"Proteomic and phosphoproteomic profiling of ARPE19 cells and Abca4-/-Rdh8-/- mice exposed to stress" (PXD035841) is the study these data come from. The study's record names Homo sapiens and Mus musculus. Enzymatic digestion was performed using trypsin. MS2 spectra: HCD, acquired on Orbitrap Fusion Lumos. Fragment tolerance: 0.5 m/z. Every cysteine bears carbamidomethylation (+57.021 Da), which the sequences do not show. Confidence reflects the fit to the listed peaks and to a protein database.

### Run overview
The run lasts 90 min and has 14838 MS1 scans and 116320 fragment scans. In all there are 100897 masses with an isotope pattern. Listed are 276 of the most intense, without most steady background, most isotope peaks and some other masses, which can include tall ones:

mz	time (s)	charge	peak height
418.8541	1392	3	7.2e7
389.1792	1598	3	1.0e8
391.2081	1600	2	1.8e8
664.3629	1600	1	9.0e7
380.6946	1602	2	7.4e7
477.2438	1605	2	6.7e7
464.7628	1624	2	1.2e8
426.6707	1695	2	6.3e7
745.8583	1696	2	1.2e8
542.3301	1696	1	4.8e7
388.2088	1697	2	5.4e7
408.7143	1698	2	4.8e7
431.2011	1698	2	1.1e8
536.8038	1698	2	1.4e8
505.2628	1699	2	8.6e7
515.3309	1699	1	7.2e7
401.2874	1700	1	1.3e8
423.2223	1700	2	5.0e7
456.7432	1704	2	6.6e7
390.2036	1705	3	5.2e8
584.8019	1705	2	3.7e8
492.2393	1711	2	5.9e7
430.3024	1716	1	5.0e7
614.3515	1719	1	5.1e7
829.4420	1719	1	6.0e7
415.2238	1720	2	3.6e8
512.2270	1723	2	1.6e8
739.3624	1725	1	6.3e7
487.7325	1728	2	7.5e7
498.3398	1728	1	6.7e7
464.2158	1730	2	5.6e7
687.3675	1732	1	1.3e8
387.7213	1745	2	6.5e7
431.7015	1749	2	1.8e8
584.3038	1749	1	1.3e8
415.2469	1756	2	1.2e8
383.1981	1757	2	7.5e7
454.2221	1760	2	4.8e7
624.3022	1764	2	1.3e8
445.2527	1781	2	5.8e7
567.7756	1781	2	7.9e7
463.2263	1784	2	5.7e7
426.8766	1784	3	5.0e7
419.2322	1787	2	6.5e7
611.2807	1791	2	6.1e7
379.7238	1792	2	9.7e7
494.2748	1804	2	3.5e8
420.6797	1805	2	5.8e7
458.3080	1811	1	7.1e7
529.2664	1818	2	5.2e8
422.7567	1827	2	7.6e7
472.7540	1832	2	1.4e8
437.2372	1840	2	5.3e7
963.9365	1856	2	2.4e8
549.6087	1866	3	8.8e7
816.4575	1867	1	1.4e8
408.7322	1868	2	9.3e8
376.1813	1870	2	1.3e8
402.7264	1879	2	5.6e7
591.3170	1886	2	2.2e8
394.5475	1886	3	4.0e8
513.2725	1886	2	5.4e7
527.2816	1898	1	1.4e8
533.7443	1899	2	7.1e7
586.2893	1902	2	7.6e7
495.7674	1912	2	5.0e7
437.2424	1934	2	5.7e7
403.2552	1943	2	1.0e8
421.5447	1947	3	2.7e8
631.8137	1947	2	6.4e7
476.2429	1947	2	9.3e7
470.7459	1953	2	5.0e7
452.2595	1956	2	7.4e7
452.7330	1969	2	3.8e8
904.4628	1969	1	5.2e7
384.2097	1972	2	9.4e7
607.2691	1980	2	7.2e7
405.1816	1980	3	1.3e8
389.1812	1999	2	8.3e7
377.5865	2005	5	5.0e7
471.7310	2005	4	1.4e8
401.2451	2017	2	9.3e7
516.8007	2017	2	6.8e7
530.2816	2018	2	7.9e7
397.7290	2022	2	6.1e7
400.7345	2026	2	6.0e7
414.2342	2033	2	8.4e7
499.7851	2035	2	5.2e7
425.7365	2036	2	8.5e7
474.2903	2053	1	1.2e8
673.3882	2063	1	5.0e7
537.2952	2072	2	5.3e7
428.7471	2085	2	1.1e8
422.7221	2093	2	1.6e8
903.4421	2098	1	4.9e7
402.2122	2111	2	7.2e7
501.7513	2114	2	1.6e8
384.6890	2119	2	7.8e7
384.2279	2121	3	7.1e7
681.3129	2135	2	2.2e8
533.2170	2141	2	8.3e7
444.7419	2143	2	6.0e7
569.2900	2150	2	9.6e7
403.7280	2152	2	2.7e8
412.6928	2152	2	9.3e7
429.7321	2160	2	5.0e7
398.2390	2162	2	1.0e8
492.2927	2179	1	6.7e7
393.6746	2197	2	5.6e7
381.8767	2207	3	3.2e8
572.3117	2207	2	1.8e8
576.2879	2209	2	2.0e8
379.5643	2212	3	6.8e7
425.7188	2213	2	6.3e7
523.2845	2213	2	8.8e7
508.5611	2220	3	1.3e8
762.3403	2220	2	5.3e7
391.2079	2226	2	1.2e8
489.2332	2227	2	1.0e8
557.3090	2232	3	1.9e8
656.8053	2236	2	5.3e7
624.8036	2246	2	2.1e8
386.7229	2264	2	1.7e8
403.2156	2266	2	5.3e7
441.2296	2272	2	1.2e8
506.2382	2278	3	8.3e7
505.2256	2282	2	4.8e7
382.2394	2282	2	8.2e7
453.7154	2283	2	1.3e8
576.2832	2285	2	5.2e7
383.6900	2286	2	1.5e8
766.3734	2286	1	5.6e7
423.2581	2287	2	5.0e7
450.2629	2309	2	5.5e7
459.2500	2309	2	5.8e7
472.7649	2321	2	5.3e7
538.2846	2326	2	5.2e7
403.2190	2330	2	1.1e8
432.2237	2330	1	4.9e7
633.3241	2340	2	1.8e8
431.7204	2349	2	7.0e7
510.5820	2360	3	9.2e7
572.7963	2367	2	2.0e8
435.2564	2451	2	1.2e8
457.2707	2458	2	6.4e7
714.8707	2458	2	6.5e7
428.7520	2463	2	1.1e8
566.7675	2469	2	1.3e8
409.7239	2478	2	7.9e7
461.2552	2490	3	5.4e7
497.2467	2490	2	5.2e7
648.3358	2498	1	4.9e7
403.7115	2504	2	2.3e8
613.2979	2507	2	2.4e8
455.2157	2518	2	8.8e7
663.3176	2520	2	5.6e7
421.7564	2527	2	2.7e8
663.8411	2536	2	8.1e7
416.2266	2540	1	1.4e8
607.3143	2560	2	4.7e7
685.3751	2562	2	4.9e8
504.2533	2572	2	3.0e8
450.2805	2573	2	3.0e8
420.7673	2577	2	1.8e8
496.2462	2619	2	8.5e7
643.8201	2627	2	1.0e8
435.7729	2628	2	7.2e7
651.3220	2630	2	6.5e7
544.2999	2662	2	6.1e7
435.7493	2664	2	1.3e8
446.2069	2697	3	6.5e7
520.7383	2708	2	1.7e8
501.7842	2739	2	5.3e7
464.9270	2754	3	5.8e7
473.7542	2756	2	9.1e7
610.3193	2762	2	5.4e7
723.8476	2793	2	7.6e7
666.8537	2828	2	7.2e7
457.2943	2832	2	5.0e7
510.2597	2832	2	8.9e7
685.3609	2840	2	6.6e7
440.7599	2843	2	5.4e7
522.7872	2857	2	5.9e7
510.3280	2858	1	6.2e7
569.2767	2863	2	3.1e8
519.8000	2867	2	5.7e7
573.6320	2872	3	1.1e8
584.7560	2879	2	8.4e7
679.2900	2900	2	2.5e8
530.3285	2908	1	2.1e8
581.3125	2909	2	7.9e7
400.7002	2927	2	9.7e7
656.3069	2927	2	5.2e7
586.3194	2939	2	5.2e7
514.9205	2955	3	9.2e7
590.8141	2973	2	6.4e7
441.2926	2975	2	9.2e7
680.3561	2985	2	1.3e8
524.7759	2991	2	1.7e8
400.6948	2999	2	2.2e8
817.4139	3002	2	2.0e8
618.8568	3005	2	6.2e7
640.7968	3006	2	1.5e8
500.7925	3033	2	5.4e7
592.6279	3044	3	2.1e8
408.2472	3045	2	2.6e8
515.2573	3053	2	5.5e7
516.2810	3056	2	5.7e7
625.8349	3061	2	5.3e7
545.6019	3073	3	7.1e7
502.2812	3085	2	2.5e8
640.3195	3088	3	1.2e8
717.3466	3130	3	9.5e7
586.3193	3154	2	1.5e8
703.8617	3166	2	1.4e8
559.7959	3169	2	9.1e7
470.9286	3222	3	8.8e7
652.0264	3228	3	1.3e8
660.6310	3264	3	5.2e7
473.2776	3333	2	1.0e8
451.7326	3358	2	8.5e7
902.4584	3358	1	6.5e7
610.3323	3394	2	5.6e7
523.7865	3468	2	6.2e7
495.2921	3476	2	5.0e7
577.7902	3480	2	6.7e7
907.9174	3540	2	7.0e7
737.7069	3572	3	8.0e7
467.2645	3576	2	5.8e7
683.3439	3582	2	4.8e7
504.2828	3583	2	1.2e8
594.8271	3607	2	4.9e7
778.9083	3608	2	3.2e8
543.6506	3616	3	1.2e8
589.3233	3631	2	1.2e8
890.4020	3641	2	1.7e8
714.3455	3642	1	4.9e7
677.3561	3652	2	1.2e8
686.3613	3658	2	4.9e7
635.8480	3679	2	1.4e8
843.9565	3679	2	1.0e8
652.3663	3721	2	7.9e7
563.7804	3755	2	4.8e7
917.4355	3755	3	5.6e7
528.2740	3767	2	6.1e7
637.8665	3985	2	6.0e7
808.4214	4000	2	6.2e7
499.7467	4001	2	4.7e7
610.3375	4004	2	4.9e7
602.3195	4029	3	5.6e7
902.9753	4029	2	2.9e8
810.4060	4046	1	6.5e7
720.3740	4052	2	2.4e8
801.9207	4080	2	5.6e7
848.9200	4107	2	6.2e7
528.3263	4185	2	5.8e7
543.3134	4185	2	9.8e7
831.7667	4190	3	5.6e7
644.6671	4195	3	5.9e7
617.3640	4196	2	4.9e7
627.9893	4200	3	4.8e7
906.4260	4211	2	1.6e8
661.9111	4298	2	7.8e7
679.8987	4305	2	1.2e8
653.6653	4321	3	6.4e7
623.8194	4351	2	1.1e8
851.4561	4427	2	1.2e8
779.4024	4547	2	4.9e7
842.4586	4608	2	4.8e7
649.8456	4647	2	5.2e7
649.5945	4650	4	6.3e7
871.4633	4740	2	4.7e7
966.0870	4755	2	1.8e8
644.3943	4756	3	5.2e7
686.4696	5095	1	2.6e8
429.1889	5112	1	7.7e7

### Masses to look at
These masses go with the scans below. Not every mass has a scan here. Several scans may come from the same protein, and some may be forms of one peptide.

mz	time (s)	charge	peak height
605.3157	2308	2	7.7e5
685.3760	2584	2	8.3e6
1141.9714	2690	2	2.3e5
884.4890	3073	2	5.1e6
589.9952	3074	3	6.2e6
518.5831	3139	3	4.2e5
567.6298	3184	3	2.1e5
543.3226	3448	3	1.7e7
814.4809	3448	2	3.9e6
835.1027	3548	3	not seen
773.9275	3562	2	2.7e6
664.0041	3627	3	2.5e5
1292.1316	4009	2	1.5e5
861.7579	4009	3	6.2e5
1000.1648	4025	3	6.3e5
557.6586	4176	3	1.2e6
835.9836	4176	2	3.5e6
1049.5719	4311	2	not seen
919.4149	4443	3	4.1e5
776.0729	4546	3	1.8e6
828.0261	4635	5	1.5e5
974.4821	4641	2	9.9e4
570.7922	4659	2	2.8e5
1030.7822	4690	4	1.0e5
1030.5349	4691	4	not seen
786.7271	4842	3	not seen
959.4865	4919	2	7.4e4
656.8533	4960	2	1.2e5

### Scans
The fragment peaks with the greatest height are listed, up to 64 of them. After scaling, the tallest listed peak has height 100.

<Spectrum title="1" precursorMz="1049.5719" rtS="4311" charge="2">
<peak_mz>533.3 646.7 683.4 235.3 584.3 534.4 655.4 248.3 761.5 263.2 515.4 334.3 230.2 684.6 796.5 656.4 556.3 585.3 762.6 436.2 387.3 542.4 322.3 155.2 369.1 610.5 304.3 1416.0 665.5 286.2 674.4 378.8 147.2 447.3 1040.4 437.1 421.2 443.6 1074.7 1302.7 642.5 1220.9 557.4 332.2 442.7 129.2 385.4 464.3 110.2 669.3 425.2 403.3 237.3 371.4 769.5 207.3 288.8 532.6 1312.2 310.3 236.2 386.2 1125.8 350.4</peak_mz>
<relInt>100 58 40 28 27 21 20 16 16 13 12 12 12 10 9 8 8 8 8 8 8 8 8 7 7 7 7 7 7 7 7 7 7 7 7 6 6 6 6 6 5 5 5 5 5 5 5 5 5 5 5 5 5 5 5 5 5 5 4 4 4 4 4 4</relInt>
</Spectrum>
Peak annotations:
  147.2 y1
  248.3 y2
  436.2 y4
  533.3 y5
  646.7 y6
  761.5 y7
  1074.7 y10
  1416.0 y13
  263.2 b2
  447.3 b4
  584.3 b5
  683.4 b6
  796.5 b7
  129.2 y1-H2O
  230.2 y2-H2O
  515.4 y5-H2O
  332.2 b3-H2O
  665.5 b6-H2O
  1220.9 b11-H2O
  235.3 a2
  322.3 a3
  556.3 a5
  655.4 a6
  110.2 Imm-H
  534.4 y5 M+1
  585.3 b5 M+1
  684.6 b6 M+1
  762.6 y7 M+1
First choice: VYSPHVLN[Deamidated]LTLVDLPGMTK (prob. 95%)
Protein: Dynamin-1 (Dnm1, P39053)

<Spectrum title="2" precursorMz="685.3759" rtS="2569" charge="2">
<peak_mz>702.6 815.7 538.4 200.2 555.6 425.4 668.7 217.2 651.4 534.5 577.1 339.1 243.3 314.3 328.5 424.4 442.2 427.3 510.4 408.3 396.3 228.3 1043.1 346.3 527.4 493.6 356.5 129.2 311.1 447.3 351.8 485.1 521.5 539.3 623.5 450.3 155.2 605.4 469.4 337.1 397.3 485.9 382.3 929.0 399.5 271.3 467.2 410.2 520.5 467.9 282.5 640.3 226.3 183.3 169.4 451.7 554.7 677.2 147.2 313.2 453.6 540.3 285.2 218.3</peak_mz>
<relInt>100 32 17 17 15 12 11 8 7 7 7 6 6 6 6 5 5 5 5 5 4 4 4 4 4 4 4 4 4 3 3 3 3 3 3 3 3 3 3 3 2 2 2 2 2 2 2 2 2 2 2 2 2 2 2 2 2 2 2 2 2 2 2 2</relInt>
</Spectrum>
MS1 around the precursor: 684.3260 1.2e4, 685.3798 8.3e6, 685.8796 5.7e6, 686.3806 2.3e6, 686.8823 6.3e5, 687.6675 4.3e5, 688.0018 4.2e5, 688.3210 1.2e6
Peak annotations:
  346.3 y4
  447.3 y5
  534.5 y6
  605.4 y7
  702.6 y8
  815.7 y9
  200.2 b3
  555.6 b6
  668.7 b7
  271.3 y3-H2O
  424.4 b5-H2O
  425.4 b5-NH3
  538.4 b6-NH3
  527.4 a6
  539.3 b6-NH3 M+1
First choice: GAAQNIIPASTGAAK (prob. 99%)
Protein: Glyceraldehyde-3-phosphate dehydrogenase (Gapdh, P16858)

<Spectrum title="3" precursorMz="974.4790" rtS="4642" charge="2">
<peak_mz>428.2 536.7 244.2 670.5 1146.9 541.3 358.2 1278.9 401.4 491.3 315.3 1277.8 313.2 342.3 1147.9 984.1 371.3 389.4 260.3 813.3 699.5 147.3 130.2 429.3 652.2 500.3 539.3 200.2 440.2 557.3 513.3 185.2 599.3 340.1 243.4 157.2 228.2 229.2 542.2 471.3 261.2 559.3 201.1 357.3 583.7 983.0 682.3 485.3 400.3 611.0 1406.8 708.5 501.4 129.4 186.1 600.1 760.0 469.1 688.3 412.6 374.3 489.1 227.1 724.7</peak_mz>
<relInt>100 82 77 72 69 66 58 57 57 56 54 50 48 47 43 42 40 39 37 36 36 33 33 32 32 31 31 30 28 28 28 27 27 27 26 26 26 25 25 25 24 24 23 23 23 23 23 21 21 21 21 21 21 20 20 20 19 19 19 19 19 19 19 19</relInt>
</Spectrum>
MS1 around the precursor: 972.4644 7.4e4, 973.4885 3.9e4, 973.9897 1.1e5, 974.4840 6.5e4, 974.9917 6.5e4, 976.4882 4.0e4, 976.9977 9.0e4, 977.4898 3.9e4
Peak annotations:
  147.3 y1
  260.3 y2
  389.4 y3
  536.7 y4
  699.5 y5
  813.3 y6
  1146.9 y9
  1277.8 y10
  1406.8 y11
  185.2 b2
  313.2 b3
  428.2 b4
  541.3 b5
  670.5 b6
  243.4 y2-NH3
  157.2 a2
  400.3 a4
  513.3 a5
  429.3 b4 M+1
  542.2 b5 M+1
  1147.9 y9 M+1
First choice: IAQDLEMYGINYFEIK picked at isotope +1 (prob. 80%); alternatively IAQDLEMYGIN[Deamidated]YFEIK (prob. 5%)
The extra dalton could be deamidation or an isotope peak.
Protein: Ezrin (Ezr, P26040)

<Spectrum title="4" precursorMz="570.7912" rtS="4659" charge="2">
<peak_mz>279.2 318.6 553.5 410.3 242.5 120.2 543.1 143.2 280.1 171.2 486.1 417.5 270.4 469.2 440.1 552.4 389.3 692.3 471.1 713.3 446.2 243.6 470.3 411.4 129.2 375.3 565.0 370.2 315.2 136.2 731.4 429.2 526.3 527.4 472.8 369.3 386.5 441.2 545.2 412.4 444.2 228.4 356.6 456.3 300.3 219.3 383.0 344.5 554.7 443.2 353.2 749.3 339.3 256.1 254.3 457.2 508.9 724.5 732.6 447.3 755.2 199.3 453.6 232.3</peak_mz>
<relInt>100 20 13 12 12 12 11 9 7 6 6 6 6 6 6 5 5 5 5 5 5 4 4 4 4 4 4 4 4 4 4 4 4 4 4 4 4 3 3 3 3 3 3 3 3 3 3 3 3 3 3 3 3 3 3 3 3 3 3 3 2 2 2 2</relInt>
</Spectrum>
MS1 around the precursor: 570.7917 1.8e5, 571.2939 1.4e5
Peak annotations:
  279.2 y2
  410.3 y3
  724.5 y6
  171.2 b2
  300.3 b3-H2O
  143.2 a2
  120.2 Imm-F
  136.2 Imm-Y
  411.4 y3 M+1
First choice: GIFVQSVMPY (prob. 99%)
Protein: Very-long-chain 3-oxoacyl-CoA reductase (Hsd17b12, O70503)

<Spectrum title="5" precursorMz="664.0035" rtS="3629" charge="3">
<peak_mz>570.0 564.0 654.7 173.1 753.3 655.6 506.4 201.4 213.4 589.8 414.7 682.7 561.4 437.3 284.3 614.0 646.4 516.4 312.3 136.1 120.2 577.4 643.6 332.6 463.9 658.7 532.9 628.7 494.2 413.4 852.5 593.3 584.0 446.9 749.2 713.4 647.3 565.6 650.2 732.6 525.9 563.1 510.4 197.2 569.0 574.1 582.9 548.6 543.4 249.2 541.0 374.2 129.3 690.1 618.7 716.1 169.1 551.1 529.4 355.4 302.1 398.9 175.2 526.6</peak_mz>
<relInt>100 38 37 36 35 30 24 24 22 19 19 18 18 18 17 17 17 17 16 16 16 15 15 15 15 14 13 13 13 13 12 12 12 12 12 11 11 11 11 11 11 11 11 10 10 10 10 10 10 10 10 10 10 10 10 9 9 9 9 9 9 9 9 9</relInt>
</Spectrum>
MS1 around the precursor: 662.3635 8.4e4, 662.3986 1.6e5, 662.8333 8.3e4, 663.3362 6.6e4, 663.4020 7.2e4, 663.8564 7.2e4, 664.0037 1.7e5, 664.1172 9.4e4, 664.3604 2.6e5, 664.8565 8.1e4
Peak annotations:
  175.2 y1
  506.4 y3
  577.4 y4
  570.0 y9++
  654.7 y11++
  753.3 b8
  852.5 b9
  532.9 b11++
  120.2 Imm-F
  136.1 Imm-Y
First choice: GFGHIGIAVPDVYSACK[Carbamyl]R (prob. 90%)
Protein: Lactoylglutathione lyase (Glo1, Q9CPU0)

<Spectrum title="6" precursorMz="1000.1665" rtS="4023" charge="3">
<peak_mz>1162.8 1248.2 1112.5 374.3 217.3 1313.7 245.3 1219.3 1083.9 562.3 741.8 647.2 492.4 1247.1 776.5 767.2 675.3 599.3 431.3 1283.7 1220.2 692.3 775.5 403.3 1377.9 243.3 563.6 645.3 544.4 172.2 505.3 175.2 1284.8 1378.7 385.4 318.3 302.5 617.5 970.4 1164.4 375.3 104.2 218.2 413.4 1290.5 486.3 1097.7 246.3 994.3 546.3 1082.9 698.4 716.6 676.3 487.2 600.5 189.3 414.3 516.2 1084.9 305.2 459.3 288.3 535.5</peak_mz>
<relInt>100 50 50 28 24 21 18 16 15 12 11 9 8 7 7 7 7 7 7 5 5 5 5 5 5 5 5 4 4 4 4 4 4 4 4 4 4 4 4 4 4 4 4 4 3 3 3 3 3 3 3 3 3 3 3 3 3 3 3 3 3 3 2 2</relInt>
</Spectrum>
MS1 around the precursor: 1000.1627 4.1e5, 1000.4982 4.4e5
Peak annotations:
  175.2 y1
  492.4 y4
  1083.9 y19++
  1112.5 y20++
  741.8 y20+++
  1162.8 y21++
  1219.3 y22++
  1377.9 y25++
  245.3 b2
  374.3 b3
  505.3 b4
  562.3 b5
  675.3 b6
  776.5 b7
  305.2 y2-NH3
  403.3 y3-H2O
  217.3 a2
  375.3 b3 M+1
  676.3 b6 M+1
First choice: MLEMGITGPEGHVLSR[Deamidated]PEELEAEAVFR (prob. 20%); alternatively MLEMGITGPEGHVLSRPEELEAEAVFR picked at isotope +1 (prob. 20%)
The extra dalton could be deamidation or an isotope peak.
Protein: Dihydropyrimidinase-related protein 3 (Dpysl3, Q62188), if the peptide is right

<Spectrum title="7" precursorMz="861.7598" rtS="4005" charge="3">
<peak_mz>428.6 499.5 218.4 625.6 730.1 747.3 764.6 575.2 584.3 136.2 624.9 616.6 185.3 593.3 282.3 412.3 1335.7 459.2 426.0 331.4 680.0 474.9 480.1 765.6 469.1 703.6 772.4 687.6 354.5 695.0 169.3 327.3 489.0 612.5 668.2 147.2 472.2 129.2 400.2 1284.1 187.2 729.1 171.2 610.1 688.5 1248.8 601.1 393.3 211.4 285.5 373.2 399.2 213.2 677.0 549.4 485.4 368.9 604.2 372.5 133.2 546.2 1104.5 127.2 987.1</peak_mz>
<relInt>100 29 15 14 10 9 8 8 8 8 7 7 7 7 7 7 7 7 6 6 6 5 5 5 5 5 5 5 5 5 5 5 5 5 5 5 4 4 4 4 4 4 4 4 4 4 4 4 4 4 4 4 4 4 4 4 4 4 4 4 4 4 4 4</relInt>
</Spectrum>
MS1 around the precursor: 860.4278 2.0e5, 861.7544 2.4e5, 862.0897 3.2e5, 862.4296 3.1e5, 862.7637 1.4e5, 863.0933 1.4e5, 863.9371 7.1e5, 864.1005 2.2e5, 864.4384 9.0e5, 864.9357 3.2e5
Peak annotations:
  147.2 y1
  218.4 y2
  331.4 y3
  428.6 y4
  499.5 y5
  612.5 y6
  393.3 b3
  593.3 b5
  764.6 b6
  129.2 y1-H2O
  575.2 b5-H2O
  747.3 b6-NH3
  765.6 b6 M+1
First choice: YDNSLK[Carbamyl]IVSNASCTTNCLAPLAK (prob. 90%)
Protein: Glyceraldehyde-3-phosphate dehydrogenase (Gapdh, P16858)

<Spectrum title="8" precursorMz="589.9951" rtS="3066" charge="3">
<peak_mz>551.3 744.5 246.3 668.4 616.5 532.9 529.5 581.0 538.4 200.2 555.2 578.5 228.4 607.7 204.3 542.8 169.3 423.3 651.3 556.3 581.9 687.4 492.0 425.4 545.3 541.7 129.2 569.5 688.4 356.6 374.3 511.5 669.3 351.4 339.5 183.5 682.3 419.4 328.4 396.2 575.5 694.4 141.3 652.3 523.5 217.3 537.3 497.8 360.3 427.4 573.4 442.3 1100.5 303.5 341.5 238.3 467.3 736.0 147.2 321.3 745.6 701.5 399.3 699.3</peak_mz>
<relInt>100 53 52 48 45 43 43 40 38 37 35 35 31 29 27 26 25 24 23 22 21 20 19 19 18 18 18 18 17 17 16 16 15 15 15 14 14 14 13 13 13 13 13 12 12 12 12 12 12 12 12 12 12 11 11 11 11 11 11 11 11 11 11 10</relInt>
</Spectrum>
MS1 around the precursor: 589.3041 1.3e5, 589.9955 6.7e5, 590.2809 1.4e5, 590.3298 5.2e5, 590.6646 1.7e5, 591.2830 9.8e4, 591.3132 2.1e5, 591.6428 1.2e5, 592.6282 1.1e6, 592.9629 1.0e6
Against scan 2, the neutral mass is about 398.23 Da heavier. The peaks in common include scan 2's b3, b6 and b7. Moved by the same mass: that scan's y4 to 744.5 (y8 here), y8 to 1100.5 (y12 here).
Peak annotations:
  147.2 y1
  204.3 y2
  374.3 y4
  545.3 y5
  616.5 y6
  687.4 y7
  744.5 y8
  423.3 y9++
  1100.5 y12
  551.3 y12++
  607.7 y13++
  129.2 b2
  200.2 b3
  328.4 b4
  442.3 b5
  555.2 b6
  668.4 b7
  537.3 b6-H2O
  538.4 b6-NH3
  651.3 b7-NH3
  652.3 b7-NH3 M+1
  669.3 b7 M+1
  745.6 y8 M+1
First choice: GAAQNIIPASTGAAK[Carbamyl]AVGK (prob. 90%)
Protein: Glyceraldehyde-3-phosphate dehydrogenase (Gapdh, P16858)

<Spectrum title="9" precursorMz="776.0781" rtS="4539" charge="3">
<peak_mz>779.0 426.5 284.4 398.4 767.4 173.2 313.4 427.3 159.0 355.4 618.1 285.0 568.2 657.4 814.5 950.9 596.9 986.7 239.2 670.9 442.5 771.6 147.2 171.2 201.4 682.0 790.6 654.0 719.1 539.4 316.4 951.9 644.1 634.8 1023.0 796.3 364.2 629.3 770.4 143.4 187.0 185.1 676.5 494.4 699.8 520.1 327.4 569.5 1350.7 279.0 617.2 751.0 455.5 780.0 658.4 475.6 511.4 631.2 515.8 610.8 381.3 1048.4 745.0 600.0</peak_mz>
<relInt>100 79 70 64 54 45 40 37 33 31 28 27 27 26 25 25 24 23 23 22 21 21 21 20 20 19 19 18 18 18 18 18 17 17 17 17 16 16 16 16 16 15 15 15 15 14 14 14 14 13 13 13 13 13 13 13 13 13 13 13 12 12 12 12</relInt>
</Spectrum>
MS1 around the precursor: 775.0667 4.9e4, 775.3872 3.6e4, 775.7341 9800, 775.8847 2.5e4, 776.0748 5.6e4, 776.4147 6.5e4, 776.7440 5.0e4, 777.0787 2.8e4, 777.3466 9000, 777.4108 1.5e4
Peak annotations:
  147.2 y1
  364.2 y3
  511.4 y4
  568.2 y5
  285.0 y5++
  796.3 y7
  779.0 y15++
  814.5 y16++
  634.8 y18+++
  986.7 y19++
  682.0 y20+++
  171.2 b2
  284.4 b3
  355.4 b4
  426.5 b5
  539.4 b6
  327.4 a4
First choice: GLIAAICAGPTALLAHEVGFGCK (prob. 99%)
Protein: Parkinson disease protein 7 homolog (Park7, Q99LX0)

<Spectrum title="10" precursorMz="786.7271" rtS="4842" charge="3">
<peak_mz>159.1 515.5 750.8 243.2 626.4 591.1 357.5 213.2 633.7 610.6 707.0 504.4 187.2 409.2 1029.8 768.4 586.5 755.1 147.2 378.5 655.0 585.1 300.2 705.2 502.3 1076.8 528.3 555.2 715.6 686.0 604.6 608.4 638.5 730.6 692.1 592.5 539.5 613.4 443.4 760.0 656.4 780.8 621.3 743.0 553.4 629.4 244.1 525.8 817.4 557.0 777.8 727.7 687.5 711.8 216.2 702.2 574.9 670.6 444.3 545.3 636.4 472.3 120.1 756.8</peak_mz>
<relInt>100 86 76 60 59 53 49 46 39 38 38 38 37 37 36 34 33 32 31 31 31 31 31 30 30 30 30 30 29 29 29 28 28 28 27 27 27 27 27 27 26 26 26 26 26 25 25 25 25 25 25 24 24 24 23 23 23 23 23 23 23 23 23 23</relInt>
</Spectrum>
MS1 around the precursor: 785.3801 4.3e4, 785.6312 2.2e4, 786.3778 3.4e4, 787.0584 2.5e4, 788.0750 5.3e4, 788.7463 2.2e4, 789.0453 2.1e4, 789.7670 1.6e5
Peak annotations:
  147.2 y1
  357.5 y3
  504.4 y4
  817.4 y7
  1029.8 y9
  515.5 y9++
  608.4 y10++
  750.8 y13++
  243.2 b2
  443.4 b4
  629.4 b5
  656.4 b11-H2O++
  120.1 Imm-F
  159.1 Imm-W
First choice: LEVTWQTPSTWPDPESFPLK (prob. 99%)
Protein: Ciliary neurotrophic factor receptor subunit alpha (Cntfr, O88507)

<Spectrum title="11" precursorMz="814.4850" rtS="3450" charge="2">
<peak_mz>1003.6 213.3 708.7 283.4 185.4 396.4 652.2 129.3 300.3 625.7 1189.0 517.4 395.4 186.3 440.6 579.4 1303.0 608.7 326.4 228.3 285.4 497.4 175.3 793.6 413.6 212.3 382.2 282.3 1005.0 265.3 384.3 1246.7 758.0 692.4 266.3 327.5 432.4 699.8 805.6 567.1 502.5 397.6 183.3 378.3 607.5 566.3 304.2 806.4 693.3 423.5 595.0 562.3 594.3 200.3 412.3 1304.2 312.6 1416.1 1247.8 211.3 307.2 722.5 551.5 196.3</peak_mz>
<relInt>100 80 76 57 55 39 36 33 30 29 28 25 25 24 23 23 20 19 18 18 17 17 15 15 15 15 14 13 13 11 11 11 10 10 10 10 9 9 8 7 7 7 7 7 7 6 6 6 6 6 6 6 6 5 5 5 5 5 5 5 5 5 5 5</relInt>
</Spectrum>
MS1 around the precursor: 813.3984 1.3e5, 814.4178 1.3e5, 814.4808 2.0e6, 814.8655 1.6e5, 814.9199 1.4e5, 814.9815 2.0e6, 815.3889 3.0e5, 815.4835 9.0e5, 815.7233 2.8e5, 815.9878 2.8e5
Peak annotations:
  175.3 y1
  304.2 y2
  432.4 y3
  579.4 y4
  692.4 y5
  793.6 y6
  1003.6 y8
  502.5 y8++
  566.3 y9++
  1189.0 y10
  595.0 y10++
  1303.0 y11
  652.2 y11++
  1416.1 y12
  708.7 y12++
  758.0 y13++
  213.3 b2
  326.4 b3
  440.6 b4
  497.4 b5
  625.7 b6
  722.5 b7
  562.3 y4-NH3
  196.3 b2-NH3
  423.5 b4-NH3
  607.5 b6-H2O
  608.7 b6-NH3
  185.4 a2
  412.3 a4
  805.6 parent-H2O++
  693.3 y5 M+1
  1304.2 y11 M+1
First choice: LVINGKPITIFQER (prob. 99%)
Protein: Glyceraldehyde-3-phosphate dehydrogenase (Gapdh, P16858)

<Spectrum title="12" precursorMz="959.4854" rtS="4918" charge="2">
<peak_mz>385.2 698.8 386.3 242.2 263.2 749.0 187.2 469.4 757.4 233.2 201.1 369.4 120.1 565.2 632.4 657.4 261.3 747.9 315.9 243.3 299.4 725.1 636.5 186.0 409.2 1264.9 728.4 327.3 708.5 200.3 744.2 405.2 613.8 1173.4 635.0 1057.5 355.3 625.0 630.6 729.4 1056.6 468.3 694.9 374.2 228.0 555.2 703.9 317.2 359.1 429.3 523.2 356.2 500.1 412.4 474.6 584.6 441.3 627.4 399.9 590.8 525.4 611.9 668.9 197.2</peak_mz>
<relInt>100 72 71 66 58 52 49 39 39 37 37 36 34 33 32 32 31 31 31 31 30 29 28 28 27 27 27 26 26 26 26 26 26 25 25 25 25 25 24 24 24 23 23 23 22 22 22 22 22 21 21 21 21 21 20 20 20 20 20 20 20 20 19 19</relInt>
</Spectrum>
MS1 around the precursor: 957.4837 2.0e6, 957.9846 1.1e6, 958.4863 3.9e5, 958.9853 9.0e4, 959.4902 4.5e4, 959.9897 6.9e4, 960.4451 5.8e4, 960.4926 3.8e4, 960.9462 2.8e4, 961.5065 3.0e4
Peak annotations: nothing assigned
First choice: unknown

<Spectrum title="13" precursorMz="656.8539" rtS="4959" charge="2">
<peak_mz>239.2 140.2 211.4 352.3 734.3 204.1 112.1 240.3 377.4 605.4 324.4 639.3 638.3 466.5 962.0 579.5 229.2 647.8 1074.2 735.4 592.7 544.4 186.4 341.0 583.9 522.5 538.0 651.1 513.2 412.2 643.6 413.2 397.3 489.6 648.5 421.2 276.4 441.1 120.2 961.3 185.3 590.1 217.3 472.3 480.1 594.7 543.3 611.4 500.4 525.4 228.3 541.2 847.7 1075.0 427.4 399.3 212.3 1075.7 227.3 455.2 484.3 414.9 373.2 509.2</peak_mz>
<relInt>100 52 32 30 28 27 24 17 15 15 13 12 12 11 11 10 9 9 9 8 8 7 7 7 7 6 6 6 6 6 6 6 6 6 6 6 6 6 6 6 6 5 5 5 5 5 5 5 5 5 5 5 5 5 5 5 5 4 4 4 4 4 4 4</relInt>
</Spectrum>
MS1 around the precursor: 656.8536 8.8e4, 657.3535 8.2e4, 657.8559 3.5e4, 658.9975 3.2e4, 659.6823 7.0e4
Peak annotations:
  276.4 y2
  377.4 y3
  605.4 y5
  734.3 y6
  847.7 y7
  538.0 y9++
  140.2 b1
  239.2 b2
  352.3 b3
  466.5 b4
  579.5 b5
  112.1 a1
  211.4 a2
  324.4 a3
  647.8 parent-H2O++
  735.4 y6 M+1
First choice: [Acetyl]-PVINIEDLTEK (prob. 99%)
Protein: Guanine nucleotide-binding protein G(T) subunit gamma-T1 (Gngt1, Q61012)

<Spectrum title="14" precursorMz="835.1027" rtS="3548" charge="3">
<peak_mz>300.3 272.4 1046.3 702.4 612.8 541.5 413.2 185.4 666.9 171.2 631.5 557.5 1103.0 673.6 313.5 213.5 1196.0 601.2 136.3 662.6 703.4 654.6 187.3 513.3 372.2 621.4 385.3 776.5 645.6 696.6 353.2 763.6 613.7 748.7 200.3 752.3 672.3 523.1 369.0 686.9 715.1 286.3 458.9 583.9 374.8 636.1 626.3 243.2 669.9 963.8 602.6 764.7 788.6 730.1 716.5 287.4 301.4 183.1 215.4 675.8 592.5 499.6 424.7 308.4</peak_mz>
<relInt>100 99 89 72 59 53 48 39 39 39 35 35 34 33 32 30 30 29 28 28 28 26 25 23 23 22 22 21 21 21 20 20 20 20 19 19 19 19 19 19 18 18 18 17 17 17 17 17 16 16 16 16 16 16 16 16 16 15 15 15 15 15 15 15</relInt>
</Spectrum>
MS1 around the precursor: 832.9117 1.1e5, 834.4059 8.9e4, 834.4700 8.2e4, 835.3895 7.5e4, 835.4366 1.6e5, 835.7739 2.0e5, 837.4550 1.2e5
Peak annotations:
  631.5 y5
  702.4 y6
  776.5 y14++
  1046.3 y20++
  1103.0 y21++
  1196.0 y23++
  171.2 b2
  300.3 b3
  413.2 b4
  541.5 b6
  654.6 b7
  645.6 b13++
  788.6 b16++
  272.4 a3
  385.3 a4
  703.4 y6 M+1
First choice: LGELGAIAQVHAENGDIIAQEQAR (prob. 99%)
Protein: Dihydropyrimidinase-related protein 3 (Dpysl3, Q62188)

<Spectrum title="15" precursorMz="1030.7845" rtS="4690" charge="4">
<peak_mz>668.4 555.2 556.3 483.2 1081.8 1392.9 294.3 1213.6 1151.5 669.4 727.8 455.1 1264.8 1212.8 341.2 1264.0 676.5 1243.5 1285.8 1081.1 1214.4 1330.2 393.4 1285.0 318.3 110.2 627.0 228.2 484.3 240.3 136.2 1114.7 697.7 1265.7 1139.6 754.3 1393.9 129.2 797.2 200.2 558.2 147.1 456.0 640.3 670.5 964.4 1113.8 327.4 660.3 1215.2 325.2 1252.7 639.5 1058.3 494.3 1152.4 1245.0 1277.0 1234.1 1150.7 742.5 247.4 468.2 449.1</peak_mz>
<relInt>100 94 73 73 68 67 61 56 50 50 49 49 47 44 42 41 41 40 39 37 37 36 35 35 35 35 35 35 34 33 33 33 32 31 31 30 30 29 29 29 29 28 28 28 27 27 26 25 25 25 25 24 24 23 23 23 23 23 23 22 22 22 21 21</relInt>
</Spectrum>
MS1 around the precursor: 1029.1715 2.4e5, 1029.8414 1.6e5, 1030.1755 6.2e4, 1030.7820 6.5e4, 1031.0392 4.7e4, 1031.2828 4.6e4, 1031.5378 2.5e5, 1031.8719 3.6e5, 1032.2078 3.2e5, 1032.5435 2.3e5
Peak annotations:
  147.1 y1
  294.3 y2
  393.4 y3
  556.3 y4
  669.4 y5
  797.2 y13++
  742.5 y19+++
  1234.1 y22++
  483.2 b4
  1264.0 b24++
  1081.1 b30+++
  129.2 y1-H2O
  318.3 a3
  110.2 Imm-H
  136.2 Imm-Y
  670.5 y5 M+1
First choice: VMDHPGNYVEPTIVTGLAHDAPIVHQETFAPILYVFK picked at isotope +1 (prob. 70%); alternatively VMDHPGNYVEPTIVTGLAHDAPIVHQ[Deamidated]ETFAPILYVFK (prob. 15%)
The extra dalton could be deamidation or an isotope peak.
Protein: Alpha-aminoadipic semialdehyde dehydrogenase (Aldh7a1, Q9DBF1)

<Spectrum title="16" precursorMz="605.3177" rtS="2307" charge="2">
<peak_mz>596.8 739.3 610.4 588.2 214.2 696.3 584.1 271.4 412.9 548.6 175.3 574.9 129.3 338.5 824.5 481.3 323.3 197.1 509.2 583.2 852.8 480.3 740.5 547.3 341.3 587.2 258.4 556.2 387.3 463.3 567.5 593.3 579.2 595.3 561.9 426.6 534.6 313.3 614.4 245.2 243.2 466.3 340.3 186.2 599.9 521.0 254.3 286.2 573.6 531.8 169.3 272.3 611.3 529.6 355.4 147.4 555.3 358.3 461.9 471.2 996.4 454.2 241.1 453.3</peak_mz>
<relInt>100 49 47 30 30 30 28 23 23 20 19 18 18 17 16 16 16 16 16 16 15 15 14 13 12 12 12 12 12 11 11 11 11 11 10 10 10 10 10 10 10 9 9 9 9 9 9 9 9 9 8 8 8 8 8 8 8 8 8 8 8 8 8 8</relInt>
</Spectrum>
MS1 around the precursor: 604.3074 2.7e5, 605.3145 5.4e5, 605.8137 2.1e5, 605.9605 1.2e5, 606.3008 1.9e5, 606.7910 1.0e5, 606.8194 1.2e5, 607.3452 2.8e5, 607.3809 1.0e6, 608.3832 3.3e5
Peak annotations:
  175.3 y1
  338.5 y2
  509.2 y3
  610.4 y4
  739.3 y5
  556.2 y9++
  214.2 b2
  271.4 b3
  358.3 b4
  471.2 b5
  197.1 b2-NH3
  254.3 b3-NH3
  340.3 b4-H2O
  341.3 b4-NH3
  453.3 b5-H2O
  454.2 b5-NH3
  186.2 a2
  243.2 a3
  611.3 y4 M+1
  740.5 y5 M+1
First choice: VNGSLETK[Carbamyl]YR (prob. 90%)
Protein: Non-selective voltage-gated ion channel VDAC1 (Vdac1, Q60932)

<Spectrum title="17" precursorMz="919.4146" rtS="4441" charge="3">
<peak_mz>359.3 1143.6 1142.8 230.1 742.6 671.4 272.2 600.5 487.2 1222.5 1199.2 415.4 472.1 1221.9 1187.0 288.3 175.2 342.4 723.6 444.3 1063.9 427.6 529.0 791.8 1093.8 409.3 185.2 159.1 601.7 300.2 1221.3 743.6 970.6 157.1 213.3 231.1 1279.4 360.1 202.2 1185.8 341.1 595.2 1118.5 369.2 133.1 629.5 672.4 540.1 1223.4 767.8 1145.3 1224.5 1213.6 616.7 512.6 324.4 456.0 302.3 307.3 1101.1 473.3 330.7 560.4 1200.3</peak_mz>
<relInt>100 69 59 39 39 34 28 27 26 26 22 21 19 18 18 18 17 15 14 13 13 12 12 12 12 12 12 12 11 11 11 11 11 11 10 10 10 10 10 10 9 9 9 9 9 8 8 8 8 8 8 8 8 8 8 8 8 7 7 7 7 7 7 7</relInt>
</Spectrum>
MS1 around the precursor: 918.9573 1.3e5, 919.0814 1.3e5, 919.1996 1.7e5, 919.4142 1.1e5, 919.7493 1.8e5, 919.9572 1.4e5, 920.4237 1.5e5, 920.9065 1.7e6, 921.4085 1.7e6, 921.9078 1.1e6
Peak annotations:
  175.2 y1
  272.2 y2
  456.0 y12+++
  1063.9 y18++
  1142.8 y20++
  1199.2 y21++
  230.1 b2
  359.3 b3
  157.1 y1-H2O
  341.1 b3-H2O
  202.2 a2
  444.3 a4
  159.1 Imm-W
  360.1 b3 M+1
First choice: DNEIGTWSDWSVAAHATPWTEEPR picked at isotope +1 (prob. 30%)
Protein: Ciliary neurotrophic factor receptor subunit alpha (Cntfr, O88507), if the peptide is right

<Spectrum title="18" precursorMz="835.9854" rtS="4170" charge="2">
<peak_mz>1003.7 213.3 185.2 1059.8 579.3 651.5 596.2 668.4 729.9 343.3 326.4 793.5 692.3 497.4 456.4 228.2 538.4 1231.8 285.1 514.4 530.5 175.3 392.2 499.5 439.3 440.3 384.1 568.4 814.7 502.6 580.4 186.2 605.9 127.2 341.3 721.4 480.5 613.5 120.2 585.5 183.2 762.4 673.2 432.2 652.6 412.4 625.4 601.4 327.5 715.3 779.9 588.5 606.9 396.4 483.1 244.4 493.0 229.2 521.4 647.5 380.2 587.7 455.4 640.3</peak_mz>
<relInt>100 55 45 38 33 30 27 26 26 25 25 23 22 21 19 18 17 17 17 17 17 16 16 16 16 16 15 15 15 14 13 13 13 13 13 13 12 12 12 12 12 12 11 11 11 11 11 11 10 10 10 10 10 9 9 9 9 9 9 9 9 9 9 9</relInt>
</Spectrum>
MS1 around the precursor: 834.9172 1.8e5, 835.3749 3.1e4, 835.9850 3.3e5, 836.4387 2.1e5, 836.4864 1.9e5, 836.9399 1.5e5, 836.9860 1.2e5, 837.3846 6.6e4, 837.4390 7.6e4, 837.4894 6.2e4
Compared with scan 11, this peptide measures about 43.00 Da heavier. Recurring here: scan 11's b5, y1, y3, y4, y5, y6, y8 and y8++. Moved by the same mass, divided by the ion's charge: that scan's b6 to 668.4, y10 to 1231.8, y12++ to 729.9.
Peak annotations:
  175.3 y1
  432.2 y3
  579.3 y4
  692.3 y5
  793.5 y6
  1003.7 y8
  502.6 y8++
  1231.8 y10
  729.9 y12++
  213.3 b2
  326.4 b3
  497.4 b5
  668.4 b6
  480.5 b5-NH3
  651.5 b6-NH3
  185.2 a2
  412.4 a4
  120.2 Imm-F
  580.4 y4 M+1
  652.6 b6-NH3 M+1
First choice: LVINGK[Carbamyl]PITIFQER (prob. 90%)
Protein: Glyceraldehyde-3-phosphate dehydrogenase (Gapdh, P16858)

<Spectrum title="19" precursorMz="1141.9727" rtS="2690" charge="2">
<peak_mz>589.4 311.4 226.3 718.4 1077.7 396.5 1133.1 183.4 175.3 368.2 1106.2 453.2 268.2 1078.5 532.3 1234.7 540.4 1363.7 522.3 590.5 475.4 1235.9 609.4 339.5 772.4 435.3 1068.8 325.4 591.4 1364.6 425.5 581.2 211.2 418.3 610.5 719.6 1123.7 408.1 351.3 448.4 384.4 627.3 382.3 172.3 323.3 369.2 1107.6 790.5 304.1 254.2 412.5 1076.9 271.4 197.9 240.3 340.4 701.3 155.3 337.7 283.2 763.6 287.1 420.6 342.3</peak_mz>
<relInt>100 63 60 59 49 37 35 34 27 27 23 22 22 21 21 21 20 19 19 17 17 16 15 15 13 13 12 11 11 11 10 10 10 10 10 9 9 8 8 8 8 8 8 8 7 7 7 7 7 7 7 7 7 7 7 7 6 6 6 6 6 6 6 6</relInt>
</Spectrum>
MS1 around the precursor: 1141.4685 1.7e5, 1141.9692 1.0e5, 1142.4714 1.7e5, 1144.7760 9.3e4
Peak annotations:
  175.3 y1
  304.1 y2
  418.3 y4
  475.4 y5
  532.3 y6
  589.4 y7
  718.4 y8
  1234.7 y12
  1363.7 y13
  1077.7 y21++
  1106.2 y22++
  226.3 b3
  339.5 b4
  396.5 b5
  453.2 b6
  540.4 b7
  627.3 b8
  790.5 b9
  1068.8 y21-H2O++
  435.3 b6-H2O
  522.3 b7-H2O
  609.4 b8-H2O
  772.4 b9-H2O
  311.4 a4
  368.2 a5
  425.5 a6
  590.5 y7 M+1
  1235.9 y12 M+1
  1364.6 y13 M+1
First choice: AGPLGGSSYEEEEEEEGGGGGER picked at isotope +1 (prob. 90%)

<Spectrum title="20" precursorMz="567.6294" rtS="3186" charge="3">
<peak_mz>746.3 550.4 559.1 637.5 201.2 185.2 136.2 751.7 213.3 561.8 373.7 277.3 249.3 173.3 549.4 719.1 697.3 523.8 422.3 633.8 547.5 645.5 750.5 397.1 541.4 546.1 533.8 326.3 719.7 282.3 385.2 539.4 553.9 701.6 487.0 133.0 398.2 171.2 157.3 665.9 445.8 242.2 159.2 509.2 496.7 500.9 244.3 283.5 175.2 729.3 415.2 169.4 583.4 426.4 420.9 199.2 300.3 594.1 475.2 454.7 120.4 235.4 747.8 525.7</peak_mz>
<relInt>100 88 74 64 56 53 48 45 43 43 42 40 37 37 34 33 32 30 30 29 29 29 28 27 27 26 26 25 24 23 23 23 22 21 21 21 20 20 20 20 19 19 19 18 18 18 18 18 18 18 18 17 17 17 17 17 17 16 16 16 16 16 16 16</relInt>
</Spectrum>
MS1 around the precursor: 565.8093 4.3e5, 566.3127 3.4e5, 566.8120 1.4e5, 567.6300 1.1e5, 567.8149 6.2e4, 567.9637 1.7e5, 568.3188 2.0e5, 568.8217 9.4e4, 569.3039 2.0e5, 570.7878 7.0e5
Peak annotations:
  175.2 y1
  422.3 y3
  550.4 y4
  746.3 y6
  637.5 y11++
  665.9 y12++
  701.6 y13++
  201.2 b2
  300.3 b3
  541.4 b6
  420.9 b9++
  282.3 b3-H2O
  173.3 a2
  561.8 parent-H2O+++
First choice: VTVAGLAGK[Carbamyl]DPVQCSR (prob. 35%)
Protein: Parkinson disease protein 7 homolog (Park7, Q99LX0), if the peptide is right

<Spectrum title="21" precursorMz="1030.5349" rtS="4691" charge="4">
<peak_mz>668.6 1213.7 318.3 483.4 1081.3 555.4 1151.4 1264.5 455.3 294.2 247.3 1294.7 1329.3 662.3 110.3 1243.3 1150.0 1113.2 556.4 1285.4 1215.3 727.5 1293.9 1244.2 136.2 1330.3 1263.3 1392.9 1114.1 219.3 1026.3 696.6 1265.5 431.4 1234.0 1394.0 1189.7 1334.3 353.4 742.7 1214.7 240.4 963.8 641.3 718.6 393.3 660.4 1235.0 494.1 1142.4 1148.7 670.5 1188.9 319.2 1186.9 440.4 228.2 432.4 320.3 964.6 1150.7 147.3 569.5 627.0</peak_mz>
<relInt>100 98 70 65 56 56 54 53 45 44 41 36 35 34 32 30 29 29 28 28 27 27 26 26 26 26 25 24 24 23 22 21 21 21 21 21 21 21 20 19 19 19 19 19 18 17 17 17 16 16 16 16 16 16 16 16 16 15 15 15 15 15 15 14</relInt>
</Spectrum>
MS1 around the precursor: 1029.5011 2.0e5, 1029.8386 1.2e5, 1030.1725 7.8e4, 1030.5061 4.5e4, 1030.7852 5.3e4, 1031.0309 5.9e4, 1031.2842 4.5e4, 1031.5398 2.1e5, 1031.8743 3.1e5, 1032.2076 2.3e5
Peak annotations:
  147.3 y1
  294.2 y2
  393.3 y3
  440.4 y7++
  1113.2 y19++
  742.7 y19+++
  1148.7 y20++
  1234.0 y22++
  483.4 b4
  727.5 b13++
  1264.5 b24++
  1081.3 b30+++
  1188.9 b33+++
  1243.3 b34+++
  318.3 a3
  1026.3 parent-H2O++++
  110.3 Imm-H
  136.2 Imm-Y
First choice: VMDHPGNYVEPTIVTGLAHDAPIVHQETFAPILYVFK (prob. 90%)
Protein: Alpha-aminoadipic semialdehyde dehydrogenase (Aldh7a1, Q9DBF1)

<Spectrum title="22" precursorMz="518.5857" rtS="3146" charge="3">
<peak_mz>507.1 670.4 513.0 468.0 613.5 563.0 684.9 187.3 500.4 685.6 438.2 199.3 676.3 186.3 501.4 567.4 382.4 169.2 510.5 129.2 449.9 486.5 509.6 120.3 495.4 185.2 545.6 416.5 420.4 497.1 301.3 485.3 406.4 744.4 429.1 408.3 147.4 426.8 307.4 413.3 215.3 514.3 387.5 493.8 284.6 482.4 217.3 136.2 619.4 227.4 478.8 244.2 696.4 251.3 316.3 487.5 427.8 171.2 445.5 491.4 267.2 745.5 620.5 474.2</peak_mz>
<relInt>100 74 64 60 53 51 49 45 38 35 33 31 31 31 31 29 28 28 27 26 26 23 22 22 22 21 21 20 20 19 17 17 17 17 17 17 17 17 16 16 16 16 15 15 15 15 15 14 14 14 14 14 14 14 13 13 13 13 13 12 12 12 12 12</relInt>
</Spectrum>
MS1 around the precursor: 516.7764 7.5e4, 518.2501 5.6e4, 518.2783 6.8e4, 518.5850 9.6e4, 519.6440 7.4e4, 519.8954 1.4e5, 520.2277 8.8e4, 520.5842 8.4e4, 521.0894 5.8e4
Peak annotations:
  147.4 y1
  244.2 y2
  301.3 y3
  416.5 y4
  676.3 y6
  438.2 y8++
  563.0 y10++
  619.4 y11++
  684.9 y12++
  186.3 b2
  567.4 b5
  129.2 y1-H2O
  169.2 b2-NH3
  413.3 b4-NH3 or y11+++
  513.0 parent-H2O+++
First choice: GQMLHIPTMEN[Deamidated]GPK (prob. 98%)
Protein: Branched-chain-amino-acid aminotransferase, cytosolic (Bcat1, P24288)

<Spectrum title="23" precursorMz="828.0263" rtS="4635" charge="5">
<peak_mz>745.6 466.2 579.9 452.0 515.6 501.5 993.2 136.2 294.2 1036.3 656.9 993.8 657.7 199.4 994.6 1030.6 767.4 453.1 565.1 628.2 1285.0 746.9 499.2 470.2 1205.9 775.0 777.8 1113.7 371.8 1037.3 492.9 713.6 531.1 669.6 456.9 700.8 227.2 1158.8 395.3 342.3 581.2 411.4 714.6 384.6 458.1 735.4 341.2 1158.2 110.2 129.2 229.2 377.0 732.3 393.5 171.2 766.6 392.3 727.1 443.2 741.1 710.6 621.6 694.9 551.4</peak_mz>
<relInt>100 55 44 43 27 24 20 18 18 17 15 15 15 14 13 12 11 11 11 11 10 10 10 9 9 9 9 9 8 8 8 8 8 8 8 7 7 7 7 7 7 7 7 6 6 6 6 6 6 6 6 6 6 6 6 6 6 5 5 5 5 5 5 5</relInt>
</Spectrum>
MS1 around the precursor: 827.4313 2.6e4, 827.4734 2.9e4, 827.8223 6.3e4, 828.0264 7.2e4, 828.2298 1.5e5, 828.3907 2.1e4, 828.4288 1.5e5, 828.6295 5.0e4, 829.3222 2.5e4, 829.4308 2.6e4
Peak annotations:
  294.2 y2
  669.6 y5
  499.2 b4
  767.4 b7
  466.2 b8++
  515.6 b9++
  579.9 b10++
  628.2 b11++
  735.4 b13++
  745.6 b21+++
  777.8 b22+++
  129.2 y1-H2O
  229.2 b2-H2O
  1036.3 y28+++ or y18-NH3++
  110.2 Imm-H
  136.2 Imm-Y
First choice: VM[Oxidation]DHPGNYVEPTIVTGLAHDAPIVHQETFAPILYVFK picked at isotope +1 (prob. 70%); alternatively VM[Oxidation]DHPGNYVEPTIVTGLAHDAPIVHQ[Deamidated]ETFAPILYVFK (prob. 5%)
The extra dalton could be deamidation or an isotope peak.
Protein: Alpha-aminoadipic semialdehyde dehydrogenase (Aldh7a1, Q9DBF1), if the peptide is right

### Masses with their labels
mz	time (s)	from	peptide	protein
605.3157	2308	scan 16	VNGSLETK[Carbamyl]YR	Vdac1
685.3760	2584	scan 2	GAAQNIIPASTGAAK	Gapdh
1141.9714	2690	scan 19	AGPLGGSSYEEEEEEEGGGGGER picked at isotope +1	-
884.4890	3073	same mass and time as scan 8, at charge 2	GAAQNIIPASTGAAK[Carbamyl]AVGK	Gapdh
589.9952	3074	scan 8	GAAQNIIPASTGAAK[Carbamyl]AVGK	Gapdh
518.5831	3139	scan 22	GQMLHIPTMEN[Deamidated]GPK	Bcat1
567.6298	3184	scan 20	VTVAGLAGK[Carbamyl]DPVQCSR (only a guess)	Park7, if the peptide is right
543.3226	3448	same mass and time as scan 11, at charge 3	LVINGKPITIFQER	Gapdh
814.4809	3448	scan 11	LVINGKPITIFQER	Gapdh
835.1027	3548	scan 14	LGELGAIAQVHAENGDIIAQEQAR	Dpysl3
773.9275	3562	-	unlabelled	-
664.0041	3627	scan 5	GFGHIGIAVPDVYSACK[Carbamyl]R	Glo1
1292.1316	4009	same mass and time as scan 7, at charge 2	YDNSLK[Carbamyl]IVSNASCTTNCLAPLAK	Gapdh
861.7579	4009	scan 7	YDNSLK[Carbamyl]IVSNASCTTNCLAPLAK	Gapdh
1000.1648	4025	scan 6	MLEMGITGPEGHVLSR[Deamidated]PEELEAEAVFR (only a guess)	Dpysl3, if the peptide is right
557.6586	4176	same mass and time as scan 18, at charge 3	LVINGK[Carbamyl]PITIFQER	Gapdh
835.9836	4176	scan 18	LVINGK[Carbamyl]PITIFQER	Gapdh
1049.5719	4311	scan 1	VYSPHVLN[Deamidated]LTLVDLPGMTK	Dnm1
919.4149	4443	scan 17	DNEIGTWSDWSVAAHATPWTEEPR picked at isotope +1 (only a guess)	Cntfr, if the peptide is right
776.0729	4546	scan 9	GLIAAICAGPTALLAHEVGFGCK	Park7
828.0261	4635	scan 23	VM[Oxidation]DHPGNYVEPTIVTGLAHDAPIVHQETFAPILYVFK picked at isotope +1 (uncertain)	Aldh7a1, if the peptide is right
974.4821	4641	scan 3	IAQDLEMYGINYFEIK picked at isotope +1 (uncertain)	Ezr
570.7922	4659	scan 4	GIFVQSVMPY	Hsd17b12
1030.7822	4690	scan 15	VMDHPGNYVEPTIVTGLAHDAPIVHQETFAPILYVFK picked at isotope +1 (uncertain)	Aldh7a1
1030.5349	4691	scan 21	VMDHPGNYVEPTIVTGLAHDAPIVHQETFAPILYVFK	Aldh7a1
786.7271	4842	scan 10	LEVTWQTPSTWPDPESFPLK	Cntfr
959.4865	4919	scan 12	unlabelled	-
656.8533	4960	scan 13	[Acetyl]-PVINIEDLTEK	Gngt1

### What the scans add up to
- Scans 2, 7, 8, 11 and 18: 4 peptides of Glyceraldehyde-3-phosphate dehydrogenase (Gapdh, P16858). These scans cover residues 65-78, 138-160 and 199-217 of its 333 residues.